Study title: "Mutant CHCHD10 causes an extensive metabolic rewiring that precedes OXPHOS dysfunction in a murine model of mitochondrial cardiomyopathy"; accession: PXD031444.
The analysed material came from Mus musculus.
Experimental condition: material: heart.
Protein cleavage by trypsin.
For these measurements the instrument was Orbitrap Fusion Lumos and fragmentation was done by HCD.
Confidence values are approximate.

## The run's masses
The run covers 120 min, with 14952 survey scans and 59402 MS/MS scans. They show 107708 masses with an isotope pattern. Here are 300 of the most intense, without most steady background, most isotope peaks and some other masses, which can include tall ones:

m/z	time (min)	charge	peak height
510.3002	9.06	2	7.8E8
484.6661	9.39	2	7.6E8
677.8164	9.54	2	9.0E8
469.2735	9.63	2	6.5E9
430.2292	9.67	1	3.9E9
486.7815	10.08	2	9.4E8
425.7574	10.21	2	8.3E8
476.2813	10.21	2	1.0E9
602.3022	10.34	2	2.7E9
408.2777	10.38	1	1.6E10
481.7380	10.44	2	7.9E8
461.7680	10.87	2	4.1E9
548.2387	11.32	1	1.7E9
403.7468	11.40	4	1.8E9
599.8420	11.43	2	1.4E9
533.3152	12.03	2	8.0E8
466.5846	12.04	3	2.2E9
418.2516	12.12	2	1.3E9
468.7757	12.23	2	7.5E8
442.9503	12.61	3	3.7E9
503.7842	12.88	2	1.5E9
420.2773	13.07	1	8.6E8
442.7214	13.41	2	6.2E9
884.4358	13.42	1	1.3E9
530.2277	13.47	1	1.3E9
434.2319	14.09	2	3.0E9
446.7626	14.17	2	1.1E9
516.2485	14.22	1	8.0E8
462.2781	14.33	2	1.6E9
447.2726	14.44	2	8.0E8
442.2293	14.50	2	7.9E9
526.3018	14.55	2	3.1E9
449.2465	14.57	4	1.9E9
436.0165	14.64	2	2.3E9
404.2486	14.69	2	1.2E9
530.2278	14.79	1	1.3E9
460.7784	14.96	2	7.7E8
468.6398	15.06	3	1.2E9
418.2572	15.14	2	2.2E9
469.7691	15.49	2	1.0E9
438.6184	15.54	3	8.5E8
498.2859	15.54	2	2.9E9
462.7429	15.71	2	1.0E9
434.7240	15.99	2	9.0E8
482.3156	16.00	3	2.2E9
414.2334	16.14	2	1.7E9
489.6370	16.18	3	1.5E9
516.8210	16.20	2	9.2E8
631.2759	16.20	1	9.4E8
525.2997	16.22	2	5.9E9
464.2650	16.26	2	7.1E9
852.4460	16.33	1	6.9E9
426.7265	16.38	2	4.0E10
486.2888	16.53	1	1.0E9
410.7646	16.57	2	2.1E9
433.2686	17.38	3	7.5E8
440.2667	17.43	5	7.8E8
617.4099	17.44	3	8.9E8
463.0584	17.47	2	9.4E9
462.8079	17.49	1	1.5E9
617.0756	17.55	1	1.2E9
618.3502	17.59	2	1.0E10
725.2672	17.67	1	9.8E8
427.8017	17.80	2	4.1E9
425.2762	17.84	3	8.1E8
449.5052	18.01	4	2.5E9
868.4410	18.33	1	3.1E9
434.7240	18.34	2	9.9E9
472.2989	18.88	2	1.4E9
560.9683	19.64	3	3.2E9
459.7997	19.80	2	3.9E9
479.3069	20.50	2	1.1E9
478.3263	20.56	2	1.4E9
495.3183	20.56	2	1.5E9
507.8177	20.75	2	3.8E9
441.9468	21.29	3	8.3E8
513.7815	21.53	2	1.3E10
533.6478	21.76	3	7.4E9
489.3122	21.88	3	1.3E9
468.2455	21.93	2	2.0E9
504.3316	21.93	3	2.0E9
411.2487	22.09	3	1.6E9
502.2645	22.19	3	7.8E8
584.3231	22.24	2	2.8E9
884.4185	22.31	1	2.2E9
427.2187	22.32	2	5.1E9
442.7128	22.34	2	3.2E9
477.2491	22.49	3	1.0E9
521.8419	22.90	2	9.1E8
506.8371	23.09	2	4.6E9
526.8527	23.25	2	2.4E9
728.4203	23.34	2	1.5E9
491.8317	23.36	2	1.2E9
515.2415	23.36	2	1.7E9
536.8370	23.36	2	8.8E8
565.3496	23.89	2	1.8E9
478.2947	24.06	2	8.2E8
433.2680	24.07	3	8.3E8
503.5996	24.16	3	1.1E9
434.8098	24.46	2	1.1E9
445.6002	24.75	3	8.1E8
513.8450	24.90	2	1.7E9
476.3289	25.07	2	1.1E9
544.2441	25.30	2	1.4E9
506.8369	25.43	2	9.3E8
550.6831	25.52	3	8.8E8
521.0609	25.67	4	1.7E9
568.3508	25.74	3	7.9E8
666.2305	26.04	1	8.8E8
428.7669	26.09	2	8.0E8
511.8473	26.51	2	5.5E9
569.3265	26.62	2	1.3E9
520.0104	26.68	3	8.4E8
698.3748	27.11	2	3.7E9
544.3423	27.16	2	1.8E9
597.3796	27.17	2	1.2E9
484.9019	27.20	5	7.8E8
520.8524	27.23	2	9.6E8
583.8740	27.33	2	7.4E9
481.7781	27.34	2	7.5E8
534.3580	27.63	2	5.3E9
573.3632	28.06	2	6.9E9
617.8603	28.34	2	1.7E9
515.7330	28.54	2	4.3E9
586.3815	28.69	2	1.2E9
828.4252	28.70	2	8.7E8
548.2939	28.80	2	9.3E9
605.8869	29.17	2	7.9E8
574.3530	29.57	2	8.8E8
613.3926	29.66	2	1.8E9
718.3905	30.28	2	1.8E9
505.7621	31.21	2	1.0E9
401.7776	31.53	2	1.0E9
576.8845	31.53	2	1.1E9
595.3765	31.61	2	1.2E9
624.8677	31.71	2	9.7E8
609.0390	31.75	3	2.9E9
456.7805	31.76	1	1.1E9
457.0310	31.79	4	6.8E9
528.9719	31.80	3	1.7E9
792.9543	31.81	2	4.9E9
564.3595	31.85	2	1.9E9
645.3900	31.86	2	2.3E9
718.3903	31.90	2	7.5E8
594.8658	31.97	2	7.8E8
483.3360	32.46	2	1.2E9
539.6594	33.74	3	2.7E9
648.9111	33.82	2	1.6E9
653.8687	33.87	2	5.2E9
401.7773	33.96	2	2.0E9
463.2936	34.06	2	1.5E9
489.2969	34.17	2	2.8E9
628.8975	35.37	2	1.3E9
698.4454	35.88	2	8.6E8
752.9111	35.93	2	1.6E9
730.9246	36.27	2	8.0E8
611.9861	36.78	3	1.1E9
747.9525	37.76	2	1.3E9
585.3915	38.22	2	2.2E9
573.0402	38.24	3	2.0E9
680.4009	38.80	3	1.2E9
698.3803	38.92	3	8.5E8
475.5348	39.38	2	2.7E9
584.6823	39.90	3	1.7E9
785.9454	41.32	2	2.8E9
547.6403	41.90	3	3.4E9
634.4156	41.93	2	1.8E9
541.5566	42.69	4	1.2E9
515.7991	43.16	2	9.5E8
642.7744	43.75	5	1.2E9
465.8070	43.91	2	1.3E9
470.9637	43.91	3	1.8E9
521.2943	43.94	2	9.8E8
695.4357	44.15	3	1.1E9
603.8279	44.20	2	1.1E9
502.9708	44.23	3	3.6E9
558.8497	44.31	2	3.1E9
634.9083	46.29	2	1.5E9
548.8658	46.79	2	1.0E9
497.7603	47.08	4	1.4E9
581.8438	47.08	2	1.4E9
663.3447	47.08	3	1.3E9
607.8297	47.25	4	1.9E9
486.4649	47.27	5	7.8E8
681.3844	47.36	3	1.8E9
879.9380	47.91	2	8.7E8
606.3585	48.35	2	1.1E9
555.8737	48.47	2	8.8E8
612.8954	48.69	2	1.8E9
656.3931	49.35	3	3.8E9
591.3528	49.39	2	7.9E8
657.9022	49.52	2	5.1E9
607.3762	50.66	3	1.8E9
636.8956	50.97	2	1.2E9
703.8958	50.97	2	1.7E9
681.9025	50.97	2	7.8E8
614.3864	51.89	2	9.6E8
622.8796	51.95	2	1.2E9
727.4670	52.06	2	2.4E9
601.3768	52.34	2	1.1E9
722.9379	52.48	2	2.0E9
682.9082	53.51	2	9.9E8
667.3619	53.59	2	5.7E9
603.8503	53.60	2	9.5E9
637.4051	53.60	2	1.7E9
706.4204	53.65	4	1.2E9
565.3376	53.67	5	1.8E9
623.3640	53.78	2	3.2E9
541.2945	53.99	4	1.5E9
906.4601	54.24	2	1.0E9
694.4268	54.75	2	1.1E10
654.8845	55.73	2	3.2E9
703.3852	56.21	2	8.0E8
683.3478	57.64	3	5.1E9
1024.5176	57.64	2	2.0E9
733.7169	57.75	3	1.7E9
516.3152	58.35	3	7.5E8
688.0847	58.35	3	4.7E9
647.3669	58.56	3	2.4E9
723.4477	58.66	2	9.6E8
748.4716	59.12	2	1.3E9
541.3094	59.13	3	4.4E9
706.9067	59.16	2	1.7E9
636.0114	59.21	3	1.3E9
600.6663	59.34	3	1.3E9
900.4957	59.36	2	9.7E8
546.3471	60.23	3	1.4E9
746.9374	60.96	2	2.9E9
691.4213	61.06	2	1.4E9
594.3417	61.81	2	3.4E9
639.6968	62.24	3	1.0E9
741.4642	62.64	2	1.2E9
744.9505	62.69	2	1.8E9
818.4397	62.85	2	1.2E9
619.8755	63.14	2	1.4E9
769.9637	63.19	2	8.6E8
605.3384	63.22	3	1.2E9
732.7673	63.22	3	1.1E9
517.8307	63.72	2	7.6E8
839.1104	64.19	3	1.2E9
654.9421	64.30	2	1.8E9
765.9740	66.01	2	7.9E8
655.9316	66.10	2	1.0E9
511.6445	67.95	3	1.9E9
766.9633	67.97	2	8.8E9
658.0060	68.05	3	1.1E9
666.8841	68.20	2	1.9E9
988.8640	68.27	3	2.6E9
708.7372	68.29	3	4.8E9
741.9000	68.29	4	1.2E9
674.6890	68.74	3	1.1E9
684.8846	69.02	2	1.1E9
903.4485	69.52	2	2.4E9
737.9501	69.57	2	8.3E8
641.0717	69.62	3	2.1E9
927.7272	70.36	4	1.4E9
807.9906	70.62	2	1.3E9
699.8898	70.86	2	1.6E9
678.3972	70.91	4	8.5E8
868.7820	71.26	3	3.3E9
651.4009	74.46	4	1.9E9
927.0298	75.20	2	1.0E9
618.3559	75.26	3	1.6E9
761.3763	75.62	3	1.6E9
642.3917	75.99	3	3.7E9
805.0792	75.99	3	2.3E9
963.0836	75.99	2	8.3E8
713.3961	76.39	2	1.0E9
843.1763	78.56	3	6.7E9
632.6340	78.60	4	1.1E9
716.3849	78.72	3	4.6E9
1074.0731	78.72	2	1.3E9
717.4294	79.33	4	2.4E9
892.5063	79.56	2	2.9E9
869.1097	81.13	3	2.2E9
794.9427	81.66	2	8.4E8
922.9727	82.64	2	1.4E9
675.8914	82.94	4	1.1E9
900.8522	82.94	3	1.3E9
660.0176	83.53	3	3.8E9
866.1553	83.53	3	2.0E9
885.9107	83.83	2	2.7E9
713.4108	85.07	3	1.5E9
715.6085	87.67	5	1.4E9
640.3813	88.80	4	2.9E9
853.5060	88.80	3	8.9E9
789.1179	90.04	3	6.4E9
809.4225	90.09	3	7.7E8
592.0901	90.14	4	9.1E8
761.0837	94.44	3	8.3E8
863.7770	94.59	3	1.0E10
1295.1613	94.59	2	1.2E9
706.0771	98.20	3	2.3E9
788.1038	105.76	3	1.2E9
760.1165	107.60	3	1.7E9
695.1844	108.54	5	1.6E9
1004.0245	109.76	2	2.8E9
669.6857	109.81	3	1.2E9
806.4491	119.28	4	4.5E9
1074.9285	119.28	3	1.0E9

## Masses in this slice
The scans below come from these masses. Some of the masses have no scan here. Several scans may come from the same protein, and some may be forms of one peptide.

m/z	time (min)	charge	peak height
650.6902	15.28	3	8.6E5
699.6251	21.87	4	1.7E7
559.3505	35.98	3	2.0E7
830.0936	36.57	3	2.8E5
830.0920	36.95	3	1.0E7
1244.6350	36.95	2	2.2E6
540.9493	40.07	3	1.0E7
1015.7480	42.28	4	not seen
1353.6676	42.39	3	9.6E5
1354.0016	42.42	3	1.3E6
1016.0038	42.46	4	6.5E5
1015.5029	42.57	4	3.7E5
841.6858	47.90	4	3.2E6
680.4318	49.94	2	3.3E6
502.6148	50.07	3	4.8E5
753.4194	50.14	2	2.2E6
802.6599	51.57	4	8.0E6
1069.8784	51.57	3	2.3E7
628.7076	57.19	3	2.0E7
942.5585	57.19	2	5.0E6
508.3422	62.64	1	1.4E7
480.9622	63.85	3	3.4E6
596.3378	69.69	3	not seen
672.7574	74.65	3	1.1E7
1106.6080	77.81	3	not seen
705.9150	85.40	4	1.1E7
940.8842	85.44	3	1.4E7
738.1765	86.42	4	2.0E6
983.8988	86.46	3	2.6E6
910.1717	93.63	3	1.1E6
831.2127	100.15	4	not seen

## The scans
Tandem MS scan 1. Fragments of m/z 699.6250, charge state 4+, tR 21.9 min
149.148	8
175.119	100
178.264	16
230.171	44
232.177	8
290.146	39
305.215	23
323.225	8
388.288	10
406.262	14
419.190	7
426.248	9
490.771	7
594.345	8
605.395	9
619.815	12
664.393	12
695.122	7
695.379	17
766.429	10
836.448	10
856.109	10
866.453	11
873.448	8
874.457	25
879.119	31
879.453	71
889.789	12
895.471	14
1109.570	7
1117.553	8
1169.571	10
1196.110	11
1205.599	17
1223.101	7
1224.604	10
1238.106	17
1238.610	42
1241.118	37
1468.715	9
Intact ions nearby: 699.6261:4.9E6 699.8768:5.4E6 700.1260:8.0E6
Possible identities: {"(tmtpro)-TSTTAEK(tmtpro)TEEEEK(tmtpro)EDR": "99%"}
Protein: ATP-dependent RNA helicase DDX19A (Ddx19a, Q61655)
Fragment ions:
| m/z | ion |
|---|---|
| 175.119 | y1 +R |
| 290.146 | y2 +D |
| 419.190 | y3 +E |
| 426.248 | y4^2 +K(tmtpro) |
| 490.771 | y5^2 +E |
| 1109.570 | y6 +E |
| 1238.610 | y7 +E |
| 619.815 | y7^2 |
| 1468.715 | y9 +TE |
| 406.262 | b1 +(tmtpro)-T |
| 594.345 | b3 +ST |
| 695.379 | b4 +T |
| 766.429 | b5 +A |
| 895.471 | b6 +E |
| 664.393 | b7^2 +K(tmtpro) |
| 874.457 | b15^3 |
| 695.122 | precursor-18^4 |
| 305.215 | intact tag |

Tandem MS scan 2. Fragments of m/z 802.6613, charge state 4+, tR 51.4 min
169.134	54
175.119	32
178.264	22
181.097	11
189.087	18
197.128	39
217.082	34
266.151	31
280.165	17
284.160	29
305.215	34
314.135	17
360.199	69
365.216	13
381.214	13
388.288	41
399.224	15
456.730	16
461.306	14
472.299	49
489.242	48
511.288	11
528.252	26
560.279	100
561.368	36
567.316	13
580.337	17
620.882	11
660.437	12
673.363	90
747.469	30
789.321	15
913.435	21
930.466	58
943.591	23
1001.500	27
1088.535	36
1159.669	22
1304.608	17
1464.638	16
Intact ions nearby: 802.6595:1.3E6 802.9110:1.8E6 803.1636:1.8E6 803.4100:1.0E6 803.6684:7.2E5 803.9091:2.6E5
Possible identities: {"SEPVSVQK(tmtpro)PTVTSVC(cam)SESAQELAEGQR": "99%"}
Protein: ENH isoform 1e (Pdlim5, D9J302)
Fragment ions:
| m/z | ion |
|---|---|
| 175.119 | y1 +R |
| 360.199 | y3 +GQ |
| 489.242 | y4 +E |
| 560.279 | y5 +A |
| 673.363 | y6 +L |
| 930.466 | y8 +QE |
| 1001.500 | y9 +A |
| 1088.535 | y10 +S |
| 1304.608 | y12 +SE |
| 1464.638 | y13 +C(cam) |
| 217.082 | b2 +SE |
| 314.135 | b3 +P |
| 1159.669 | b8 |
| 580.337 | b8^2 |
| 913.435 | y8-17 |
| 456.730 | y8-18^2 |
| 189.087 | a2 |
| 169.134 | int PV-28 |
| 197.128 | int PV |
| 266.151 | int PVS-18 |
| 284.160 | int PVS |
| 399.224 | int PTVT |
| 511.288 | int PVSVQ |
| 561.368 | int QK(tmtpro) |
| 660.437 | int VQK(tmtpro) |
| 747.469 | int SVQK(tmtpro) |
| 943.591 | int PVSVQK(tmtpro) |
| 305.215 | intact tag |

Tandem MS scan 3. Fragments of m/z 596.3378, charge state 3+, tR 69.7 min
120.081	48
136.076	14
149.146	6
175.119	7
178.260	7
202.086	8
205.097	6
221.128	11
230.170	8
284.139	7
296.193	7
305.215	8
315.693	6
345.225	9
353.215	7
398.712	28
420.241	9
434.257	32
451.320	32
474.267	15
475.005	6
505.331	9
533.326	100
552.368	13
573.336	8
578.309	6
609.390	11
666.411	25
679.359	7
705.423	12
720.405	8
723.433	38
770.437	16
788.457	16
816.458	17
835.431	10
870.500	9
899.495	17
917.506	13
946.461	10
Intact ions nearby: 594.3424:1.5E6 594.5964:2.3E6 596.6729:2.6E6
Possible identities: {"(tmtpro)-EVPWTFGGGTK(tmtpro)": "99%"}
Protein: Ig kappa chain V-III region PC 2880/PC 1229 (P01654)
Fragment ions:
| m/z | ion |
|---|---|
| 451.320 | y1 +K(tmtpro) |
| 552.368 | y2 +T |
| 609.390 | y3 +G |
| 666.411 | y4 +G |
| 723.433 | y5 +G |
| 870.500 | y6 +F |
| 434.257 | b1 +(tmtpro)-E |
| 533.326 | b2 +V |
| 816.458 | b4 +PW |
| 917.506 | b5 +T |
| 296.193 | y3-18^2 |
| 705.423 | y5-18 |
| 353.215 | y5-18^2 |
| 899.495 | b5-18 |
| 505.331 | a2 |
| 205.097 | int FG |
| 284.139 | int PW |
| 120.081 | imm(F) |
| 305.215 | intact tag |

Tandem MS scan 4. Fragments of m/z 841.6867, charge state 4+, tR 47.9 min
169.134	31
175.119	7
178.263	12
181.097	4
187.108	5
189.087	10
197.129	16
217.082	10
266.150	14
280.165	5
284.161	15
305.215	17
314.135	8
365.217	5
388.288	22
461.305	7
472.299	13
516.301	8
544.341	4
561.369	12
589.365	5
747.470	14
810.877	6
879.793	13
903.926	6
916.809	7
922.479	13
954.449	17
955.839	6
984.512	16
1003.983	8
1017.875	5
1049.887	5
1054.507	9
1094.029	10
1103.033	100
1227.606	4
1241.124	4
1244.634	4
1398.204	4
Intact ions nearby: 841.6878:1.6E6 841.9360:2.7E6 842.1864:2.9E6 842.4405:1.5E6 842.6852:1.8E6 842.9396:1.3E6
Against scan 2, the neutral mass is about 156.10 Da heavier. Recurring here: scan 2's b2, b3 and y1. Shifted by that mass: that scan's y3 to 516.301 (y4 here), y10 to 1244.634 (y11 here).
Possible identities: {"SEPVSVQK(tmtpro)PTVTSVC(cam)SESAQELAEGQRR": "99%"}
Protein: ENH isoform 1e (Pdlim5, D9J302)
Fragment ions:
| m/z | ion |
|---|---|
| 175.119 | y1 +R |
| 516.301 | y4 +GQR |
| 1244.634 | y11 |
| 810.877 | y14^2 +C(cam)SE |
| 903.926 | y16^2 +SV |
| 954.449 | y17^2 +T |
| 1003.983 | y18^2 +V |
| 1054.507 | y19^2 +T |
| 1103.033 | y20^2 +P |
| 879.793 | y21^3 +K(tmtpro) |
| 922.479 | y22^3 +Q |
| 984.512 | y24^3 +SV |
| 1049.887 | y26^3 +PV |
| 217.082 | b2 +SE |
| 314.135 | b3 +P |
| 1227.606 | y11-17 |
| 1094.029 | y20-18^2 |
| 189.087 | a2 |
| 169.134 | int PV-28 |
| 187.108 | int VS |
| 197.129 | int PV |
| 266.150 | int PVS-18 |
| 284.161 | int PVS |
| 561.369 | int QK(tmtpro) |
| 747.470 | int SVQK(tmtpro) |
| 305.215 | intact tag |

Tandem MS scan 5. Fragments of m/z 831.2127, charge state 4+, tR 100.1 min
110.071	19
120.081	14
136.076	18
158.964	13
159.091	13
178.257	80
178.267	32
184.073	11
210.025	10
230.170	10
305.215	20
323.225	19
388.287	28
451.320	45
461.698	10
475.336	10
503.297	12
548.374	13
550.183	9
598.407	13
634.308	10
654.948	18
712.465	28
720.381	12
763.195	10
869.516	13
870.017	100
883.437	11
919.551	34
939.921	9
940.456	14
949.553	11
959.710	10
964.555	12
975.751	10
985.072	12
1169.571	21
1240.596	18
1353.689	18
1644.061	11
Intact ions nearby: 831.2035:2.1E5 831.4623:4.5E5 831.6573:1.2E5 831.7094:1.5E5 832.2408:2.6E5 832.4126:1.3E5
Possible identities: {"(tmtpro)-IK(tmtpro)VFVLDEADVMIATQGHQDQSIR": "99%"}
Protein: ATP-dependent RNA helicase DDX19A (Ddx19a, Q61655)
Fragment ions:
| m/z | ion |
|---|---|
| 503.297 | y4 |
| 883.437 | y7 +HQD |
| 940.456 | y8 +G |
| 1169.571 | y10 +TQ |
| 1240.596 | y11 +A |
| 1353.689 | y12 +I |
| 475.336 | b3^2 +(tmtpro)-IK(tmtpro)V |
| 598.407 | b5^2 +FV |
| 654.948 | b6^2 +L |
| 712.465 | b7^2 +D |
| 870.017 | b10^2 +EAD |
| 919.551 | b11^2 +V |
| 985.072 | b12^2 +M |
| 110.071 | imm(H) |
| 120.081 | imm(F) |
| 305.215 | intact tag |

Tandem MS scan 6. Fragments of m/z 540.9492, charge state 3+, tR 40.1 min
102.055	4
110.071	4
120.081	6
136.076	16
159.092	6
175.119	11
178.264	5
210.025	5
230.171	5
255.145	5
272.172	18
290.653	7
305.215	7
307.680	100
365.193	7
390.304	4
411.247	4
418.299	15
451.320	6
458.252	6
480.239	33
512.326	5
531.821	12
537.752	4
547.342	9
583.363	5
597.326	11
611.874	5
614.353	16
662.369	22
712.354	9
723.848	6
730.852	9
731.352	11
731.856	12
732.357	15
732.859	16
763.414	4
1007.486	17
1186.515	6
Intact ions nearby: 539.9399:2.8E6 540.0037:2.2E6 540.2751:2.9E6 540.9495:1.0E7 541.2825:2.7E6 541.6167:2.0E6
Possible identities: {"(tmtpro)-IEDTEDWRPR": "99%"}
Protein: ENH isoform 1e (Pdlim5, D9J302)
Fragment ions:
| m/z | ion |
|---|---|
| 175.119 | y1 +R |
| 272.172 | y2 +P |
| 614.353 | y4 +WR |
| 307.680 | y4^2 |
| 365.193 | y5^2 +D |
| 480.239 | y7^2 +TE |
| 537.752 | y8^2 +D |
| 418.299 | b1 +(tmtpro)-I |
| 547.342 | b2 +E |
| 662.369 | b3 +D |
| 763.414 | b4 +T |
| 1007.486 | b6 +ED |
| 255.145 | y2-17 |
| 411.247 | y3-17 |
| 597.326 | y4-17 |
| 712.354 | y5-17 |
| 1186.515 | y9-17 |
| 390.304 | a1 |
| 102.055 | imm(E) |
| 159.092 | imm(W) |
| 305.215 | intact tag |

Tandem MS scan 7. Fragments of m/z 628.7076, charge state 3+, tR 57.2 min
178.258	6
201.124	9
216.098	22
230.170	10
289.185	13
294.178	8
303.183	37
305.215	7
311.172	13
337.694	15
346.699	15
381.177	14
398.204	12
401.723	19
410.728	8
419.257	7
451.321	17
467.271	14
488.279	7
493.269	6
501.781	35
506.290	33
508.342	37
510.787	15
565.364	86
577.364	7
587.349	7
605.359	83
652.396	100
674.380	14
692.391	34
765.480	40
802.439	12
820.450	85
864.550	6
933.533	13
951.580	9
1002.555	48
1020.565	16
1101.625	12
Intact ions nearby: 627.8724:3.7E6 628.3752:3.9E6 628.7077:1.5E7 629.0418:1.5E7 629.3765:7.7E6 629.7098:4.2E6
Possible identities: {"(tmtpro)-NSVSQISVLSGGK(tmtpro)": "99%"}
Protein: Actin-related protein 2/3 complex subunit 1B (Arpc1b, Q9WV32)
Fragment ions:
| m/z | ion |
|---|---|
| 451.321 | y1 +K(tmtpro) |
| 508.342 | y2 +G |
| 565.364 | y3 +G |
| 652.396 | y4 +S |
| 765.480 | y5 +L |
| 864.550 | y6 +V |
| 951.580 | y7 +S |
| 419.257 | b1 +(tmtpro)-N |
| 506.290 | b2 +S |
| 605.359 | b3 +V |
| 692.391 | b4 +S |
| 820.450 | b5 +Q |
| 933.533 | b6 +I |
| 1020.565 | b7 +S |
| 488.279 | b2-18 |
| 587.349 | b3-18 |
| 674.380 | b4-18 |
| 802.439 | b5-18 |
| 1002.555 | b7-18 |
| 1101.625 | b8-18 |
| 577.364 | a3 |
| 201.124 | int IS |
| 216.098 | int SQ |
| 305.215 | intact tag |

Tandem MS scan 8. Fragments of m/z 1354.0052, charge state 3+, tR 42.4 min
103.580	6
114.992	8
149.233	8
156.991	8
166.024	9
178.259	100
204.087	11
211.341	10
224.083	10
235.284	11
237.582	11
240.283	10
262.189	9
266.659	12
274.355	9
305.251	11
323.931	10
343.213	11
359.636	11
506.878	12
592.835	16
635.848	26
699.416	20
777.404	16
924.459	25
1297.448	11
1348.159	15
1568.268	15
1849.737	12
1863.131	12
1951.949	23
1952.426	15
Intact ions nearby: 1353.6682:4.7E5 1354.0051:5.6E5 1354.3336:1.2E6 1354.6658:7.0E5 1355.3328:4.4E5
Possible identities: {"(tmtpro)-SSSTQEPSQQPASSGASPLSASEGPESPGSSRPSVAGLR selected as M+1": "60%"}
Protein: ENH isoform 1e (Pdlim5, D9J302), if the peptide is right
Fragment ions:
| m/z | ion |
|---|---|
| 699.416 | y7 |
| 635.848 | y13^2 |
| 777.404 | y16^2 +GPE |
| 1348.159 | y29^2 |
| 1568.268 | y33^2 |
| 924.459 | b6 |

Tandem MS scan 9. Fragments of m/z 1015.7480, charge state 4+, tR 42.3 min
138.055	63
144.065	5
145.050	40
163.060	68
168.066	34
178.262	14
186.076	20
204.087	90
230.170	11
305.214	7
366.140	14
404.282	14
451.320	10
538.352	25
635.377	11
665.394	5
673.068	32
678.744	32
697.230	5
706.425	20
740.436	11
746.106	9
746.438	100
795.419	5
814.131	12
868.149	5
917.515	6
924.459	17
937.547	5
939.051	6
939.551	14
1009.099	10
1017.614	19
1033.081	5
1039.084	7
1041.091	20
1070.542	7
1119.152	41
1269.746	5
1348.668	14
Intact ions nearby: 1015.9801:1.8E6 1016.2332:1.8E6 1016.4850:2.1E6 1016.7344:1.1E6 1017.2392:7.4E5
Possible identities: unknown

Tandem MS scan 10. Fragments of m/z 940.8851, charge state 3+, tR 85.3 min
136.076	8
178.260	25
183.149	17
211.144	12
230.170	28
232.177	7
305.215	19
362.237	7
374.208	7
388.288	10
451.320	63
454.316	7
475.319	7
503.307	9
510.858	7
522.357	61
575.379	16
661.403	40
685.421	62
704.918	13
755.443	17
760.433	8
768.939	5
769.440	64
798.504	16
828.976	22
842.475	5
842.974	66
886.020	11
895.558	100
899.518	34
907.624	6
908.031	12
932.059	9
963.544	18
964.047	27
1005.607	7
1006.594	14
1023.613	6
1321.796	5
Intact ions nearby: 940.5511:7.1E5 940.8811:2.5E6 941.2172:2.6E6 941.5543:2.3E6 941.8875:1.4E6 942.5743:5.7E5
Possible identities: {"(tmtpro)-GLK(tmtpro)LEGDSEFLQPLYAK(tmtpro)": "99%"}
Protein: Delta-sarcoglycan (Sgcd, P82347)
Fragment ions:
| m/z | ion |
|---|---|
| 451.320 | y1 +K(tmtpro) |
| 522.357 | y2 +A |
| 685.421 | y3 +Y |
| 798.504 | y4 +L |
| 895.558 | y5 +P |
| 1023.613 | y6 +Q |
| 362.237 | b1 +(tmtpro)-G |
| 475.319 | b2 +L |
| 907.624 | b3 +K(tmtpro) |
| 454.316 | b3^2 |
| 510.858 | b4^2 +L |
| 575.379 | b5^2 +E |
| 1321.796 | b7 +GD |
| 661.403 | b7^2 |
| 704.918 | b8^2 +S |
| 769.440 | b9^2 +E |
| 842.974 | b10^2 +F |
| 899.518 | b11^2 +L |
| 963.544 | b12^2 +Q |
| 1006.594 | y6-17 |
| 760.433 | b9-18^2 |
| 183.149 | int PL-28 |
| 211.144 | int PL |
| 374.208 | int PLY |
| 136.076 | imm(Y) |
| 305.215 | intact tag |
| 964.047 | b12^2 iso1 |

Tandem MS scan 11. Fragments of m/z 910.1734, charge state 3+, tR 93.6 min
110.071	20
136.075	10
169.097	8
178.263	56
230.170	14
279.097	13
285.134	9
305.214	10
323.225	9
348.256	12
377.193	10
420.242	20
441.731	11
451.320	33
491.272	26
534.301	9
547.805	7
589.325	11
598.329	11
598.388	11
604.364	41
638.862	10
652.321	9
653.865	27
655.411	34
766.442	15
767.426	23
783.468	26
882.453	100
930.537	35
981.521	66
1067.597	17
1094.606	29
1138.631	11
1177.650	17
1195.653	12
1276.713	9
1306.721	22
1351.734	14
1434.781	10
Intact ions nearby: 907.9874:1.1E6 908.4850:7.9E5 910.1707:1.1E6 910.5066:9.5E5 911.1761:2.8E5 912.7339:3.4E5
Possible identities: {"(tmtpro)-DALYDVITVGAPAAHFQGFK(tmtpro)": "99%"}
Protein: Type II inositol 3,4-bisphosphate 4-phosphatase (Inpp4b, Q6P1Y8)
Fragment ions:
| m/z | ion |
|---|---|
| 451.320 | y1 +K(tmtpro) |
| 598.388 | y2 +F |
| 655.411 | y3 +G |
| 783.468 | y4 +Q |
| 930.537 | y5 +F |
| 1067.597 | y6 +H |
| 534.301 | y6^2 |
| 1138.631 | y7 +A |
| 1306.721 | y9 +PA |
| 653.865 | y9^2 |
| 1434.781 | y11 +GA |
| 420.242 | b1 +(tmtpro)-D |
| 604.364 | b3 +AL |
| 767.426 | b4 +Y |
| 882.453 | b5 +D |
| 981.521 | b6 +V |
| 1094.606 | b7 +I |
| 1195.653 | b8 +T |
| 1351.734 | b10 +VG |
| 766.442 | y4-17 |
| 1177.650 | b8-18 |
| 1276.713 | b9-18 |
| 169.097 | int AP |
| 279.097 | int YD |
| 285.134 | int HF |
| 377.193 | int PAAH |
| 652.321 | int PAAHFQ |
| 110.071 | imm(H) |
| 136.075 | imm(Y) |
| 305.214 | intact tag |

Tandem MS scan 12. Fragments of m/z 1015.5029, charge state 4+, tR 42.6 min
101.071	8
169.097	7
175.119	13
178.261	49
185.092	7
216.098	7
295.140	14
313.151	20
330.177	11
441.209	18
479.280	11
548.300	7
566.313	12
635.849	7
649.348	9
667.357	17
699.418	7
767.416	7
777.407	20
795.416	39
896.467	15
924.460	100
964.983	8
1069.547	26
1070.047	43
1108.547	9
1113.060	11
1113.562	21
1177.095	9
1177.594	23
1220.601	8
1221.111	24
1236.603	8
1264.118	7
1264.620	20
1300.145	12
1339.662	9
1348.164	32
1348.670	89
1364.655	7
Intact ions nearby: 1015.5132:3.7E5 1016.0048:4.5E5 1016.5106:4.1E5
Possible identities: {"(tmtpro)-SSSTQEPSQQPASSGASPLSASEGPESPGSSRPSVAGLR": "90%"}
Protein: ENH isoform 1e (Pdlim5, D9J302)
Fragment ions:
| m/z | ion |
|---|---|
| 175.119 | y1 +R |
| 699.418 | y7 |
| 635.849 | y13^2 |
| 777.407 | y16^2 +GPE |
| 1069.547 | y22^2 |
| 1113.060 | y23^2 +S |
| 1177.095 | y25^2 +GA |
| 1220.601 | y26^2 +S |
| 1264.118 | y27^2 +S |
| 1348.164 | y29^2 +PA |
| 479.280 | b2 +(tmtpro)-SS |
| 566.313 | b3 +S |
| 667.357 | b4 +T |
| 795.416 | b5 +Q |
| 924.460 | b6 +E |
| 1108.547 | b8 +PS |
| 1236.603 | b9 +Q |
| 1364.655 | b10 +Q |
| 1339.662 | y29-17^2 |
| 548.300 | b3-18 |
| 649.348 | b4-18 |
| 896.467 | a6 |
| 169.097 | int PA |
| 185.092 | int PS |
| 216.098 | int SQ |
| 295.140 | int PSQ-18 |
| 313.151 | int PSQ |
| 441.209 | int PSQQ |
| 101.071 | imm(Q) |
| 1070.047 | y22^2 iso1 |
| 1113.562 | y23^2 iso1 |
| 1177.594 | y25^2 iso1 |
| 1264.620 | y27^2 iso1 |
| 1348.670 | y29^2 iso1 |

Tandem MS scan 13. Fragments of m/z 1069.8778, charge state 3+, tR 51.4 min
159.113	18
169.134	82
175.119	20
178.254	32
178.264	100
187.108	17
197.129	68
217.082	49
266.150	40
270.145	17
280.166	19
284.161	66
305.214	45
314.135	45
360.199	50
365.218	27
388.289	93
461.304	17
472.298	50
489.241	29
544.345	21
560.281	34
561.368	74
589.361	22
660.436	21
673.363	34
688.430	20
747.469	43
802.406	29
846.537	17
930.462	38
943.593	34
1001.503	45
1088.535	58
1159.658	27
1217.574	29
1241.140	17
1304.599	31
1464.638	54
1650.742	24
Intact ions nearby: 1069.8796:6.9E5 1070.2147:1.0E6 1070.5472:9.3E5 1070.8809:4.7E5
The same neutral mass as scan 2, in a different charge state and at about the same time. Recurring here: scan 2's y4, y5, y6, y8, y9, y10, y12 and y13.
Possible identities: {"SEPVSVQK(tmtpro)PTVTSVC(cam)SESAQELAEGQR": "99%"}
Protein: ENH isoform 1e (Pdlim5, D9J302)
Fragment ions:
| m/z | ion |
|---|---|
| 175.119 | y1 +R |
| 360.199 | y3 +GQ |
| 489.241 | y4 +E |
| 560.281 | y5 +A |
| 673.363 | y6 +L |
| 802.406 | y7 +E |
| 930.462 | y8 +Q |
| 1001.503 | y9 +A |
| 1088.535 | y10 +S |
| 1217.574 | y11 +E |
| 1304.599 | y12 +S |
| 1464.638 | y13 +C(cam) |
| 1650.742 | y15 +SV |
| 1241.140 | y20^2 |
| 217.082 | b2 +SE |
| 314.135 | b3 +P |
| 1159.658 | b8 |
| 266.150 | int PVS-18 |
| 284.161 | int PVS |
| 660.436 | int VQK(tmtpro) |
| 747.469 | int SVQK(tmtpro) |
| 943.593 | int PVSVQK(tmtpro) |
| 305.214 | intact tag |

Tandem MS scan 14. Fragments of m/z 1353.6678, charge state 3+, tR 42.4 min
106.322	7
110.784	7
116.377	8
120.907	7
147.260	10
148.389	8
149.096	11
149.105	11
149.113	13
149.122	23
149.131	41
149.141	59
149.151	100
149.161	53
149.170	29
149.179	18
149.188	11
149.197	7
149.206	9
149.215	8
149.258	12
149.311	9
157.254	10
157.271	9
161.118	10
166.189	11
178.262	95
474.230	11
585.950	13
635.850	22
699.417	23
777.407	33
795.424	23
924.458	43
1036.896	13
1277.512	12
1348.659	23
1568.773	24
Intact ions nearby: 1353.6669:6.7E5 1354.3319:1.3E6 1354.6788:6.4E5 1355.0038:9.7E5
Same neutral mass as scan 12, at another charge and at about the same time. Recurring here: that scan's b5, b6, y7, y13^2 and y16^2.
Possible identities: {"(tmtpro)-SSSTQEPSQQPASSGASPLSASEGPESPGSSRPSVAGLR": "60%"}
Protein: ENH isoform 1e (Pdlim5, D9J302), if the peptide is right
Fragment ions:
| m/z | ion |
|---|---|
| 699.417 | y7 |
| 635.850 | y13^2 |
| 777.407 | y16^2 +GPE |
| 795.424 | b5 |
| 924.458 | b6 +E |

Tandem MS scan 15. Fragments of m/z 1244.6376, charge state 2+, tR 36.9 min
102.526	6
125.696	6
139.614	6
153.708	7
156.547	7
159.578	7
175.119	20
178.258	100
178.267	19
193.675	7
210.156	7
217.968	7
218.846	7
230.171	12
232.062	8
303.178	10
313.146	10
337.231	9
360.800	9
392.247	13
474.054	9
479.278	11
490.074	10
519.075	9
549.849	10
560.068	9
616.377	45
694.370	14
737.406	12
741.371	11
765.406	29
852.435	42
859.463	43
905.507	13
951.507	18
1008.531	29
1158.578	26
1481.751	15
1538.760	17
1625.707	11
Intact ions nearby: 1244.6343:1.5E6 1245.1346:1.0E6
Possible identities: {"(tmtpro)-SSGTGASVGPPQPSDQDTLVQR": "99%"}
Protein: ENH isoform 1e (Pdlim5, D9J302)
Fragment ions:
| m/z | ion |
|---|---|
| 175.119 | y1 +R |
| 303.178 | y2 +Q |
| 616.377 | y5 +TLV |
| 859.463 | y7 +QD |
| 1158.578 | y10 +PSD |
| 392.247 | b1 +(tmtpro)-S |
| 479.278 | b2 +S |
| 694.370 | b5 +GTG |
| 765.406 | b6 +A |
| 852.435 | b7 +S |
| 951.507 | b8 +V |
| 1008.531 | b9 +G |

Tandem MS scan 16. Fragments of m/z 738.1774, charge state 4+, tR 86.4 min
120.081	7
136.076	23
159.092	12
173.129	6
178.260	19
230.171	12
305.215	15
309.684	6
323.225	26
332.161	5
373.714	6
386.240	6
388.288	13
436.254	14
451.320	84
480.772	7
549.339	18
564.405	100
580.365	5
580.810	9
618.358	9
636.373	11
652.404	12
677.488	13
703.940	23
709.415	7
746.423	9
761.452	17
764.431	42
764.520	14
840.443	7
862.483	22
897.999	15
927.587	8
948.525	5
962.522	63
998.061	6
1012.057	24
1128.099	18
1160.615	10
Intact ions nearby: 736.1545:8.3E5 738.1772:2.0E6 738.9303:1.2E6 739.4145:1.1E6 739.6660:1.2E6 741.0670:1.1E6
Possible identities: {"(tmtpro)-MLSQPLK(tmtpro)DSDAEVYSIIK(tmtpro)": "99%"}
Protein: Serine hydroxymethyltransferase, cytosolic (Shmt1, P50431)
Fragment ions:
| m/z | ion |
|---|---|
| 451.320 | y1 +K(tmtpro) |
| 564.405 | y2 +I |
| 677.488 | y3 +I |
| 764.520 | y4 +S |
| 927.587 | y5 +Y |
| 436.254 | b1 +(tmtpro)-M |
| 549.339 | b2 +L |
| 636.373 | b3 +S |
| 764.431 | b4 +Q |
| 703.940 | b7^2 +PLK(tmtpro) |
| 761.452 | b8^2 +D |
| 862.483 | b10^2 +SD |
| 897.999 | b11^2 +A |
| 962.522 | b12^2 +E |
| 1012.057 | b13^2 +V |
| 618.358 | b3-18 |
| 746.423 | b4-18 |
| 1128.099 | b15-18^2 |
| 136.076 | imm(Y) |
| 305.215 | intact tag |

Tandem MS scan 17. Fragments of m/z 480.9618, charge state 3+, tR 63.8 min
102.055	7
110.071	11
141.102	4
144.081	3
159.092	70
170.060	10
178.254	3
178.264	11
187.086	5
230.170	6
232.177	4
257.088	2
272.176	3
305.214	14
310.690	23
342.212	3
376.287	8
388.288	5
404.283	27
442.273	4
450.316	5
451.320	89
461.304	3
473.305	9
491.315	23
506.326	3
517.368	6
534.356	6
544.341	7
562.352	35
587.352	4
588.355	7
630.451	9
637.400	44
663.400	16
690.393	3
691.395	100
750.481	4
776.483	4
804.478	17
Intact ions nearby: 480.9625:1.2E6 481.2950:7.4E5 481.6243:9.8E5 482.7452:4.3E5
Possible identities: {"(tmtpro)-VSAELWK(tmtpro)": "65%", "(tmtpro)-VSAEIWK(tmtpro)": "35%"}
Protein: Tyrosine-protein kinase BAZ1B (Baz1b, Q9Z277)
Fragment ions (top candidate):
| m/z | ion |
|---|---|
| 451.320 | y1 +K(tmtpro) |
| 637.400 | y2 +W |
| 750.481 | y3 +L |
| 404.283 | b1 +(tmtpro)-V |
| 491.315 | b2 +S |
| 562.352 | b3 +A |
| 691.395 | b4 +E |
| 804.478 | b5 +L |
| 310.690 | y2-17^2 |
| 473.305 | b2-18 |
| 544.341 | b3-18 |
| 376.287 | a1 |
| 534.356 | a3 |
| 663.400 | a4 |
| 776.483 | a5 |
| 102.055 | imm(E) |
| 159.092 | imm(W) |
| 305.214 | intact tag |

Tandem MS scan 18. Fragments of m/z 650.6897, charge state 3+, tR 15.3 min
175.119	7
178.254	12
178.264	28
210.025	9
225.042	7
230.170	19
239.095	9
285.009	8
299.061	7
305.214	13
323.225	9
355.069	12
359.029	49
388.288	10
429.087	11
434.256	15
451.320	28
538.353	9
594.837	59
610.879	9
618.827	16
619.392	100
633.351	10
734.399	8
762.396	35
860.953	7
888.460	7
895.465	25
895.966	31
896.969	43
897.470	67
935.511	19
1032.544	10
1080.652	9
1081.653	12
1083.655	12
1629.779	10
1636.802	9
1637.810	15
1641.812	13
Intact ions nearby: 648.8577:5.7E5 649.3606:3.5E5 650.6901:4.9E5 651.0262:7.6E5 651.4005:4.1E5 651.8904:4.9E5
Possible identities: {"(tmtpro)-EAGAEPRPESGNK(tmtpro)": "80%"}
Protein: Alpha-1,2-mannosyltransferase ALG9 (Alg9, Q8VDI9), if the peptide is right
Fragment ions:
| m/z | ion |
|---|---|
| 451.320 | y1 +K(tmtpro) |
| 935.511 | y6 |
| 594.837 | y8^2 +PR |
| 434.256 | b1 +(tmtpro)-E |
| 633.351 | b4 +AGA |
| 762.396 | b5 +E |
| 734.399 | a5 |
| 305.214 | intact tag |

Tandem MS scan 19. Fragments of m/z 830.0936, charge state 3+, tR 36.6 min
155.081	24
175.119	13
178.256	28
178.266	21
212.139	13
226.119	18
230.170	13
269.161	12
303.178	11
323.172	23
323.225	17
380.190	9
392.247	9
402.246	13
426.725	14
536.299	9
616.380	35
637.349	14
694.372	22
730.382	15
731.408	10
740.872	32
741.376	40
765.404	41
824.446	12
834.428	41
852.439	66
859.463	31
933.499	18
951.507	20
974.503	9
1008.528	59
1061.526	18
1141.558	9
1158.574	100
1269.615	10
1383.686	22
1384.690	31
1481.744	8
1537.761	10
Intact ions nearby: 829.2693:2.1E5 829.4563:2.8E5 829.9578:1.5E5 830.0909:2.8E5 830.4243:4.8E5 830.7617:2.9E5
Same neutral mass as scan 15, at another charge and at about the same time. Recurring here: scan 15's b7, b8, b9, y1, y2, y5, y7 and y10.
Possible identities: {"(tmtpro)-SSGTGASVGPPQPSDQDTLVQR": "99%"}
Protein: ENH isoform 1e (Pdlim5, D9J302)
Fragment ions:
| m/z | ion |
|---|---|
| 175.119 | y1 +R |
| 303.178 | y2 +Q |
| 402.246 | y3 +V |
| 616.380 | y5 +TL |
| 731.408 | y6 +D |
| 859.463 | y7 +Q |
| 1061.526 | y9 +SD |
| 1158.574 | y10 +P |
| 1383.686 | y12 +PQ |
| 740.872 | y13^2 +P |
| 1537.761 | y14 +G |
| 392.247 | b1 +(tmtpro)-S |
| 536.299 | b3 +SG |
| 637.349 | b4 +T |
| 694.372 | b5 +G |
| 765.404 | b6 +A |
| 852.439 | b7 +S |
| 951.507 | b8 +V |
| 1008.528 | b9 +G |
| 1141.558 | y10-17 |
| 1269.615 | y11-17 |
| 834.428 | b7-18 |
| 933.499 | b8-18 |
| 824.446 | a7 |
| 155.081 | int GP |
| 226.119 | int PQ |
| 323.172 | int PPQ |
| 380.190 | int GPPQ |
| 741.376 | y13^2 iso1 |
| 1384.690 | y12 iso1 |

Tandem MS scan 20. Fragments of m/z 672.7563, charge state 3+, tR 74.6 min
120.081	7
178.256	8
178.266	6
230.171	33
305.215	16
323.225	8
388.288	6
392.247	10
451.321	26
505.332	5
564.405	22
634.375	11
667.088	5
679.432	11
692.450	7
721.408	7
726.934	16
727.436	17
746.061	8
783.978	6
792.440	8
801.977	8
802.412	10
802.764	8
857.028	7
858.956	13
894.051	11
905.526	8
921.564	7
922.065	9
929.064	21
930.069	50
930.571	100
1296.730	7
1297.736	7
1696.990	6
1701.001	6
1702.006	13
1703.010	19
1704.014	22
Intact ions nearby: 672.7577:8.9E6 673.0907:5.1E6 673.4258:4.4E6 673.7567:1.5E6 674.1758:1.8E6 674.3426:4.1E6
Possible identities: {"(tmtpro)-SLESALK(tmtpro)DLK(tmtpro)": "99%"}
Protein: Actin-related protein 2/3 complex subunit 1B (Arpc1b, Q9WV32)
Fragment ions:
| m/z | ion |
|---|---|
| 451.321 | y1 +K(tmtpro) |
| 564.405 | y2 +L |
| 679.432 | y3 +D |
| 392.247 | b1 +(tmtpro)-S |
| 505.332 | b2 +L |
| 634.375 | b3 +E |
| 721.408 | b4 +S |
| 792.440 | b5 +A |
| 905.526 | b6 +L |
| 726.934 | b8^2 +K(tmtpro)D |
| 305.215 | intact tag |
| 727.436 | b8^2 iso1 |

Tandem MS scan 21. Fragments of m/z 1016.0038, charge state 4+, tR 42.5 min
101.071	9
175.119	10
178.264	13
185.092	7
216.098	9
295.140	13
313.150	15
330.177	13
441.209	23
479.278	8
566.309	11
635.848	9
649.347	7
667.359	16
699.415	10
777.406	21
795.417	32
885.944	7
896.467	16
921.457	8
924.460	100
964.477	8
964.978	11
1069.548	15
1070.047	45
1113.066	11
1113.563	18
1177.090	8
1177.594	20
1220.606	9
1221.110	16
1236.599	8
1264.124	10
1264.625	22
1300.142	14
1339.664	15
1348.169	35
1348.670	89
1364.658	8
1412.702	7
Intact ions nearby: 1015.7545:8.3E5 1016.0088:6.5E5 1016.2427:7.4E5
Possible identities: {"(tmtpro)-SSSTQEPSQQPASSGASPLSASEGPESPGSSRPSVAGLR selected as M+2": "90%"}
Protein: ENH isoform 1e (Pdlim5, D9J302)
Fragment ions:
| m/z | ion |
|---|---|
| 175.119 | y1 +R |
| 699.415 | y7 |
| 635.848 | y13^2 |
| 777.406 | y16^2 +GPE |
| 964.477 | y20^2 |
| 1069.548 | y22^2 +PL |
| 1113.066 | y23^2 +S |
| 1177.090 | y25^2 +GA |
| 1220.606 | y26^2 +S |
| 1264.124 | y27^2 +S |
| 1348.169 | y29^2 +PA |
| 479.278 | b2 +(tmtpro)-SS |
| 566.309 | b3 +S |
| 667.359 | b4 +T |
| 795.417 | b5 +Q |
| 924.460 | b6 +E |
| 1236.599 | b9 +PSQ |
| 1364.658 | b10 +Q |
| 1339.664 | y29-17^2 |
| 649.347 | b4-18 |
| 896.467 | a6 |
| 185.092 | int PS |
| 216.098 | int SQ |
| 295.140 | int PSQ-18 |
| 313.150 | int PSQ |
| 441.209 | int PSQQ |
| 101.071 | imm(Q) |
| 964.978 | y20^2 iso1 |
| 1070.047 | y22^2 iso1 |
| 1113.563 | y23^2 iso1 |
| 1177.594 | y25^2 iso1 |
| 1221.110 | y26^2 iso1 |
| 1264.625 | y27^2 iso1 |
| 1348.670 | y29^2 iso1 |

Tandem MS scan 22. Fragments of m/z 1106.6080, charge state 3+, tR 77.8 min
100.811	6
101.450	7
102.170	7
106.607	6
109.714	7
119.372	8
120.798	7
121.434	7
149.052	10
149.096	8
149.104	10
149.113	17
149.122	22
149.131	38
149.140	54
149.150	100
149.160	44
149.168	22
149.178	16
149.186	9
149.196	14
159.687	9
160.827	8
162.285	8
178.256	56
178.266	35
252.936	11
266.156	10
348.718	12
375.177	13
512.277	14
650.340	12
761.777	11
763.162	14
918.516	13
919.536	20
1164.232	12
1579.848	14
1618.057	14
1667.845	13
Possible identities: unassigned

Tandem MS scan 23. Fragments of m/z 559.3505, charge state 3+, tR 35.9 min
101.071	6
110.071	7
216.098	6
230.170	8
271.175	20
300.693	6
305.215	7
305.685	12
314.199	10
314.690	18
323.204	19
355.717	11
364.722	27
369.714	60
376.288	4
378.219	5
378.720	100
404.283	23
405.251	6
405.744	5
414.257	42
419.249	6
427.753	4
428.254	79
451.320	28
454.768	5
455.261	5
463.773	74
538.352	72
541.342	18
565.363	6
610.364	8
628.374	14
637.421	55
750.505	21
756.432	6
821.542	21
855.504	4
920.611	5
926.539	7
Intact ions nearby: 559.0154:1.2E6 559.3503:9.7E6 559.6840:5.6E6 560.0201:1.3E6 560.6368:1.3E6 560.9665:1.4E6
Possible identities: {"(tmtpro)-VHSQVAIVSK(tmtpro)": "99%"}
Protein: ENH isoform 1e (Pdlim5, D9J302)
Fragment ions:
| m/z | ion |
|---|---|
| 451.320 | y1 +K(tmtpro) |
| 538.352 | y2 +S |
| 637.421 | y3 +V |
| 750.505 | y4 +I |
| 821.542 | y5 +A |
| 920.611 | y6 +V |
| 404.283 | b1 +(tmtpro)-V |
| 541.342 | b2 +H |
| 271.175 | b2^2 |
| 628.374 | b3 +S |
| 314.690 | b3^2 |
| 756.432 | b4 +Q |
| 378.720 | b4^2 |
| 855.504 | b5 +V |
| 428.254 | b5^2 |
| 926.539 | b6 +A |
| 463.773 | b6^2 |
| 610.364 | b3-18 |
| 305.685 | b3-18^2 |
| 369.714 | b4-18^2 |
| 419.249 | b5-18^2 |
| 454.768 | b6-18^2 |
| 455.261 | b6-17^2 |
| 376.288 | a1 |
| 216.098 | int SQ |
| 101.071 | imm(Q) |
| 110.071 | imm(H) |
| 305.215 | intact tag |

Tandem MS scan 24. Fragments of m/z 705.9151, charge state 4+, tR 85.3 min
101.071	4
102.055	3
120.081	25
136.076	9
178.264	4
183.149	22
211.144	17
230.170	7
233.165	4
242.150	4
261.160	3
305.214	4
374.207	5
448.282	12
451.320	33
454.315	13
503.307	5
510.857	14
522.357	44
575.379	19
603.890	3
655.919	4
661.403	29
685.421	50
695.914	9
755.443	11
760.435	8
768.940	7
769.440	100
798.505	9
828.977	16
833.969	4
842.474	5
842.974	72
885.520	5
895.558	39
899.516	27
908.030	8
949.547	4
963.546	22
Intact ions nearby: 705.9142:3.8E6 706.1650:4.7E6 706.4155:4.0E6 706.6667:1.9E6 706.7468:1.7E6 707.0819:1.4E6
Same neutral mass as scan 10, at another charge and at about the same time. Recurring here: that scan's b10^2, b11^2, b12^2, y1, y2, y3, y4 and y5.
Possible identities: {"(tmtpro)-GLK(tmtpro)LEGDSEFLQPLYAK(tmtpro)": "99%"}
Protein: Delta-sarcoglycan (Sgcd, P82347)
Fragment ions:
| m/z | ion |
|---|---|
| 451.320 | y1 +K(tmtpro) |
| 522.357 | y2 +A |
| 685.421 | y3 +Y |
| 798.505 | y4 +L |
| 895.558 | y5 +P |
| 448.282 | y5^2 |
| 454.315 | b3^2 +(tmtpro)-GLK(tmtpro) |
| 510.857 | b4^2 +L |
| 575.379 | b5^2 +E |
| 603.890 | b6^2 +G |
| 661.403 | b7^2 +D |
| 769.440 | b9^2 +SE |
| 842.974 | b10^2 +F |
| 899.516 | b11^2 +L |
| 963.546 | b12^2 +Q |
| 695.914 | b8-18^2 |
| 760.435 | b9-18^2 |
| 833.969 | b10-18^2 |
| 183.149 | int PL-28 |
| 211.144 | int PL |
| 233.165 | int FL-28 |
| 242.150 | int LQ |
| 261.160 | int FL |
| 374.207 | int PLY |
| 101.071 | imm(Q) |
| 102.055 | imm(E) |
| 120.081 | imm(F) |
| 136.076 | imm(Y) |
| 305.214 | intact tag |

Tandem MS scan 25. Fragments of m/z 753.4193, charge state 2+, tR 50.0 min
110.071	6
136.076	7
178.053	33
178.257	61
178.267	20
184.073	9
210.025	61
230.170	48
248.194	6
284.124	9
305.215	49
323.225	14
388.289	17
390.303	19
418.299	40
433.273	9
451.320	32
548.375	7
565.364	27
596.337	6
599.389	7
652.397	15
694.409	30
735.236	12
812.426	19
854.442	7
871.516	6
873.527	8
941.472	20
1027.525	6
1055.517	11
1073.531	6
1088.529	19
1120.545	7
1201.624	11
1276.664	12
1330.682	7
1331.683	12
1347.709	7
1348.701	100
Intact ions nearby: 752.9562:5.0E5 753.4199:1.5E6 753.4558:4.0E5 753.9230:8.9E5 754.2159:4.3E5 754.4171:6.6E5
Possible identities: {"(tmtpro)-LFEC(cam)SNK(tmtpro)": "99%"}
Protein: Advillin (Avil, O88398)
Fragment ions:
| m/z | ion |
|---|---|
| 451.320 | y1 +K(tmtpro) |
| 652.397 | y3 +SN |
| 812.426 | y4 +C(cam) |
| 1088.529 | y6 +FE |
| 418.299 | b1 +(tmtpro)-L |
| 565.364 | b2 +F |
| 694.409 | b3 +E |
| 854.442 | b4 +C(cam) |
| 941.472 | b5 +S |
| 1055.517 | b6 +N |
| 390.303 | a1 |
| 1027.525 | a6 |
| 305.215 | intact tag |

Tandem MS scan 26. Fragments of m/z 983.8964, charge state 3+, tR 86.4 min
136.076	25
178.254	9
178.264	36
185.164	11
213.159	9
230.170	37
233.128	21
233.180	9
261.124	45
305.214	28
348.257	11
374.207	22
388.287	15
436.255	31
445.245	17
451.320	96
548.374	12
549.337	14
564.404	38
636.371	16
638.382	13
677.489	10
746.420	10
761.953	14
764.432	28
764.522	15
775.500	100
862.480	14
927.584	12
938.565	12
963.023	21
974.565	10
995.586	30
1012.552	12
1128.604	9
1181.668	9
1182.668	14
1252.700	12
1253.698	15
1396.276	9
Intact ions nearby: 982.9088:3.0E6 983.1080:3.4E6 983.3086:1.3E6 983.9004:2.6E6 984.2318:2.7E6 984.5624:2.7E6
The same neutral mass as scan 16, at another charge and at about the same time. Shared peaks include scan 16's b3, b4, b10^2, y1, y2, y3, y4 and y5.
Possible identities: {"(tmtpro)-MLSQPLK(tmtpro)DSDAEVYSIIK(tmtpro)": "99%"}
Protein: Serine hydroxymethyltransferase, cytosolic (Shmt1, P50431)
Fragment ions:
| m/z | ion |
|---|---|
| 451.320 | y1 +K(tmtpro) |
| 564.404 | y2 +I |
| 677.489 | y3 +I |
| 764.522 | y4 +S |
| 927.584 | y5 +Y |
| 436.255 | b1 +(tmtpro)-M |
| 549.337 | b2 +L |
| 636.371 | b3 +S |
| 764.432 | b4 +Q |
| 974.565 | b6 +PL |
| 862.480 | b10^2 |
| 746.420 | b4-18 |
| 136.076 | imm(Y) |
| 305.214 | intact tag |

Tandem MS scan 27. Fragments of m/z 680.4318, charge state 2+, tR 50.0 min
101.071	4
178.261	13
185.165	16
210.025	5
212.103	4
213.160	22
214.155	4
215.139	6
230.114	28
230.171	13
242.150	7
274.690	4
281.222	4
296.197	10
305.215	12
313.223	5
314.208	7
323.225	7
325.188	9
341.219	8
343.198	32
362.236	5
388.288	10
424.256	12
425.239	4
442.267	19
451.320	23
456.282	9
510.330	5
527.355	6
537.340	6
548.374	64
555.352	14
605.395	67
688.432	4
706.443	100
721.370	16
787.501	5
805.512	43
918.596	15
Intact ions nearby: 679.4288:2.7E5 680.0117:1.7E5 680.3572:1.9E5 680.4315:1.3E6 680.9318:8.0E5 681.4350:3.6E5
Possible identities: {"VLTQLVTGPK(tmtpro)": "99%"}
Protein: Delta-sarcoglycan (Sgcd, P82347)
Fragment ions:
| m/z | ion |
|---|---|
| 451.320 | y1 +K(tmtpro) |
| 548.374 | y2 +P |
| 605.395 | y3 +G |
| 706.443 | y4 +T |
| 805.512 | y5 +V |
| 918.596 | y6 +L |
| 213.160 | b2 +VL |
| 314.208 | b3 +T |
| 442.267 | b4 +Q |
| 555.352 | b5 +L |
| 688.432 | y4-18 |
| 787.501 | y5-18 |
| 296.197 | b3-18 |
| 424.256 | b4-18 |
| 425.239 | b4-17 |
| 537.340 | b5-18 |
| 185.165 | a2 |
| 527.355 | a5 |
| 212.103 | int TQ-18 |
| 214.155 | int QL-28 |
| 215.139 | int LT |
| 230.114 | int TQ |
| 242.150 | int QL |
| 325.188 | int LTQ-18 |
| 341.219 | int QLV |
| 343.198 | int LTQ |
| 456.282 | int LTQL |
| 101.071 | imm(Q) |
| 305.215 | intact tag |

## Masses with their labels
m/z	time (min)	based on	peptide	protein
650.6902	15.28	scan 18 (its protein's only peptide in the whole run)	(tmtpro)-EAGAEPRPESGNK(tmtpro) (uncertain)	Alg9, if the peptide is right (rests on one peptide)
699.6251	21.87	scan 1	(tmtpro)-TSTTAEK(tmtpro)TEEEEK(tmtpro)EDR	Ddx19a
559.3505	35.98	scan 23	(tmtpro)-VHSQVAIVSK(tmtpro)	Pdlim5
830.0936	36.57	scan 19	(tmtpro)-SSGTGASVGPPQPSDQDTLVQR	Pdlim5
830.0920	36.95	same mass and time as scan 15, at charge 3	(tmtpro)-SSGTGASVGPPQPSDQDTLVQR	Pdlim5
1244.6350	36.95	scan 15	(tmtpro)-SSGTGASVGPPQPSDQDTLVQR	Pdlim5
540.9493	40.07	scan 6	(tmtpro)-IEDTEDWRPR	Pdlim5
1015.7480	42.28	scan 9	unknown	-
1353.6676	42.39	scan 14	(tmtpro)-SSSTQEPSQQPASSGASPLSASEGPESPGSSRPSVAGLR (uncertain)	Pdlim5, if the peptide is right
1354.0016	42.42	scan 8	(tmtpro)-SSSTQEPSQQPASSGASPLSASEGPESPGSSRPSVAGLR selected as M+1 (uncertain)	Pdlim5, if the peptide is right
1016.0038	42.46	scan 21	(tmtpro)-SSSTQEPSQQPASSGASPLSASEGPESPGSSRPSVAGLR selected as M+2	Pdlim5
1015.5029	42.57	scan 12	(tmtpro)-SSSTQEPSQQPASSGASPLSASEGPESPGSSRPSVAGLR	Pdlim5
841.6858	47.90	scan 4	SEPVSVQK(tmtpro)PTVTSVC(cam)SESAQELAEGQRR	Pdlim5
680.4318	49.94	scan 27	VLTQLVTGPK(tmtpro)	Sgcd
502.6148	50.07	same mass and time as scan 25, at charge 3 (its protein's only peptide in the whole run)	(tmtpro)-LFEC(cam)SNK(tmtpro)	Avil (rests on one peptide)
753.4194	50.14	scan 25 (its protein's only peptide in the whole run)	(tmtpro)-LFEC(cam)SNK(tmtpro)	Avil (rests on one peptide)
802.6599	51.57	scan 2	SEPVSVQK(tmtpro)PTVTSVC(cam)SESAQELAEGQR	Pdlim5
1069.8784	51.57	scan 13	SEPVSVQK(tmtpro)PTVTSVC(cam)SESAQELAEGQR	Pdlim5
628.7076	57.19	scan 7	(tmtpro)-NSVSQISVLSGGK(tmtpro)	Arpc1b
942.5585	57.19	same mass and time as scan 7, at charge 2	(tmtpro)-NSVSQISVLSGGK(tmtpro)	Arpc1b
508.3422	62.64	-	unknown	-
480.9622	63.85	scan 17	(tmtpro)-VSAELWK(tmtpro) (I or L uncertain)	Baz1b
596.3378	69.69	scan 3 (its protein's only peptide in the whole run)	(tmtpro)-EVPWTFGGGTK(tmtpro)	Ig kappa chain V-III region PC 2880/PC 1229 (P01654) (rests on one peptide)
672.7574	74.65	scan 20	(tmtpro)-SLESALK(tmtpro)DLK(tmtpro)	Arpc1b
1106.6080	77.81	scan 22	unknown	-
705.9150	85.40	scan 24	(tmtpro)-GLK(tmtpro)LEGDSEFLQPLYAK(tmtpro)	Sgcd
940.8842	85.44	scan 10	(tmtpro)-GLK(tmtpro)LEGDSEFLQPLYAK(tmtpro)	Sgcd
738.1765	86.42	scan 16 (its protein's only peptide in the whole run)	(tmtpro)-MLSQPLK(tmtpro)DSDAEVYSIIK(tmtpro)	Shmt1 (rests on one peptide)
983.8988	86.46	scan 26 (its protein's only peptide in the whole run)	(tmtpro)-MLSQPLK(tmtpro)DSDAEVYSIIK(tmtpro)	Shmt1 (rests on one peptide)
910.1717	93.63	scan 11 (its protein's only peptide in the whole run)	(tmtpro)-DALYDVITVGAPAAHFQGFK(tmtpro)	Inpp4b (rests on one peptide)
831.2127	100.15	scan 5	(tmtpro)-IK(tmtpro)VFVLDEADVMIATQGHQDQSIR	Ddx19a

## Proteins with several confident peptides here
- Scans 1 and 5: 2 peptides of ATP-dependent RNA helicase DDX19A (Ddx19a, Q61655). These scans cover residues 40-55 and 235-258 of its 478 residues.
- Scans 2, 4, 6, 12, 13, 15, 19, 21 and 23: 6 peptides of ENH isoform 1e (Pdlim5, D9J302). These scans cover residues 90-117, 156-165, 222-231, 329-367 and 404-425 of its 614 residues. Scans 8 and 14 may belong here too.
- Scans 7 and 20: 2 peptides of Actin-related protein 2/3 complex subunit 1B (Arpc1b, Q9WV32). These scans cover residues 327-339 and 361-370 of its 372 residues.
- Scans 10, 24 and 27: 2 peptides of Delta-sarcoglycan (Sgcd, P82347). These scans cover residues 75-91 and 120-129 of its 289 residues.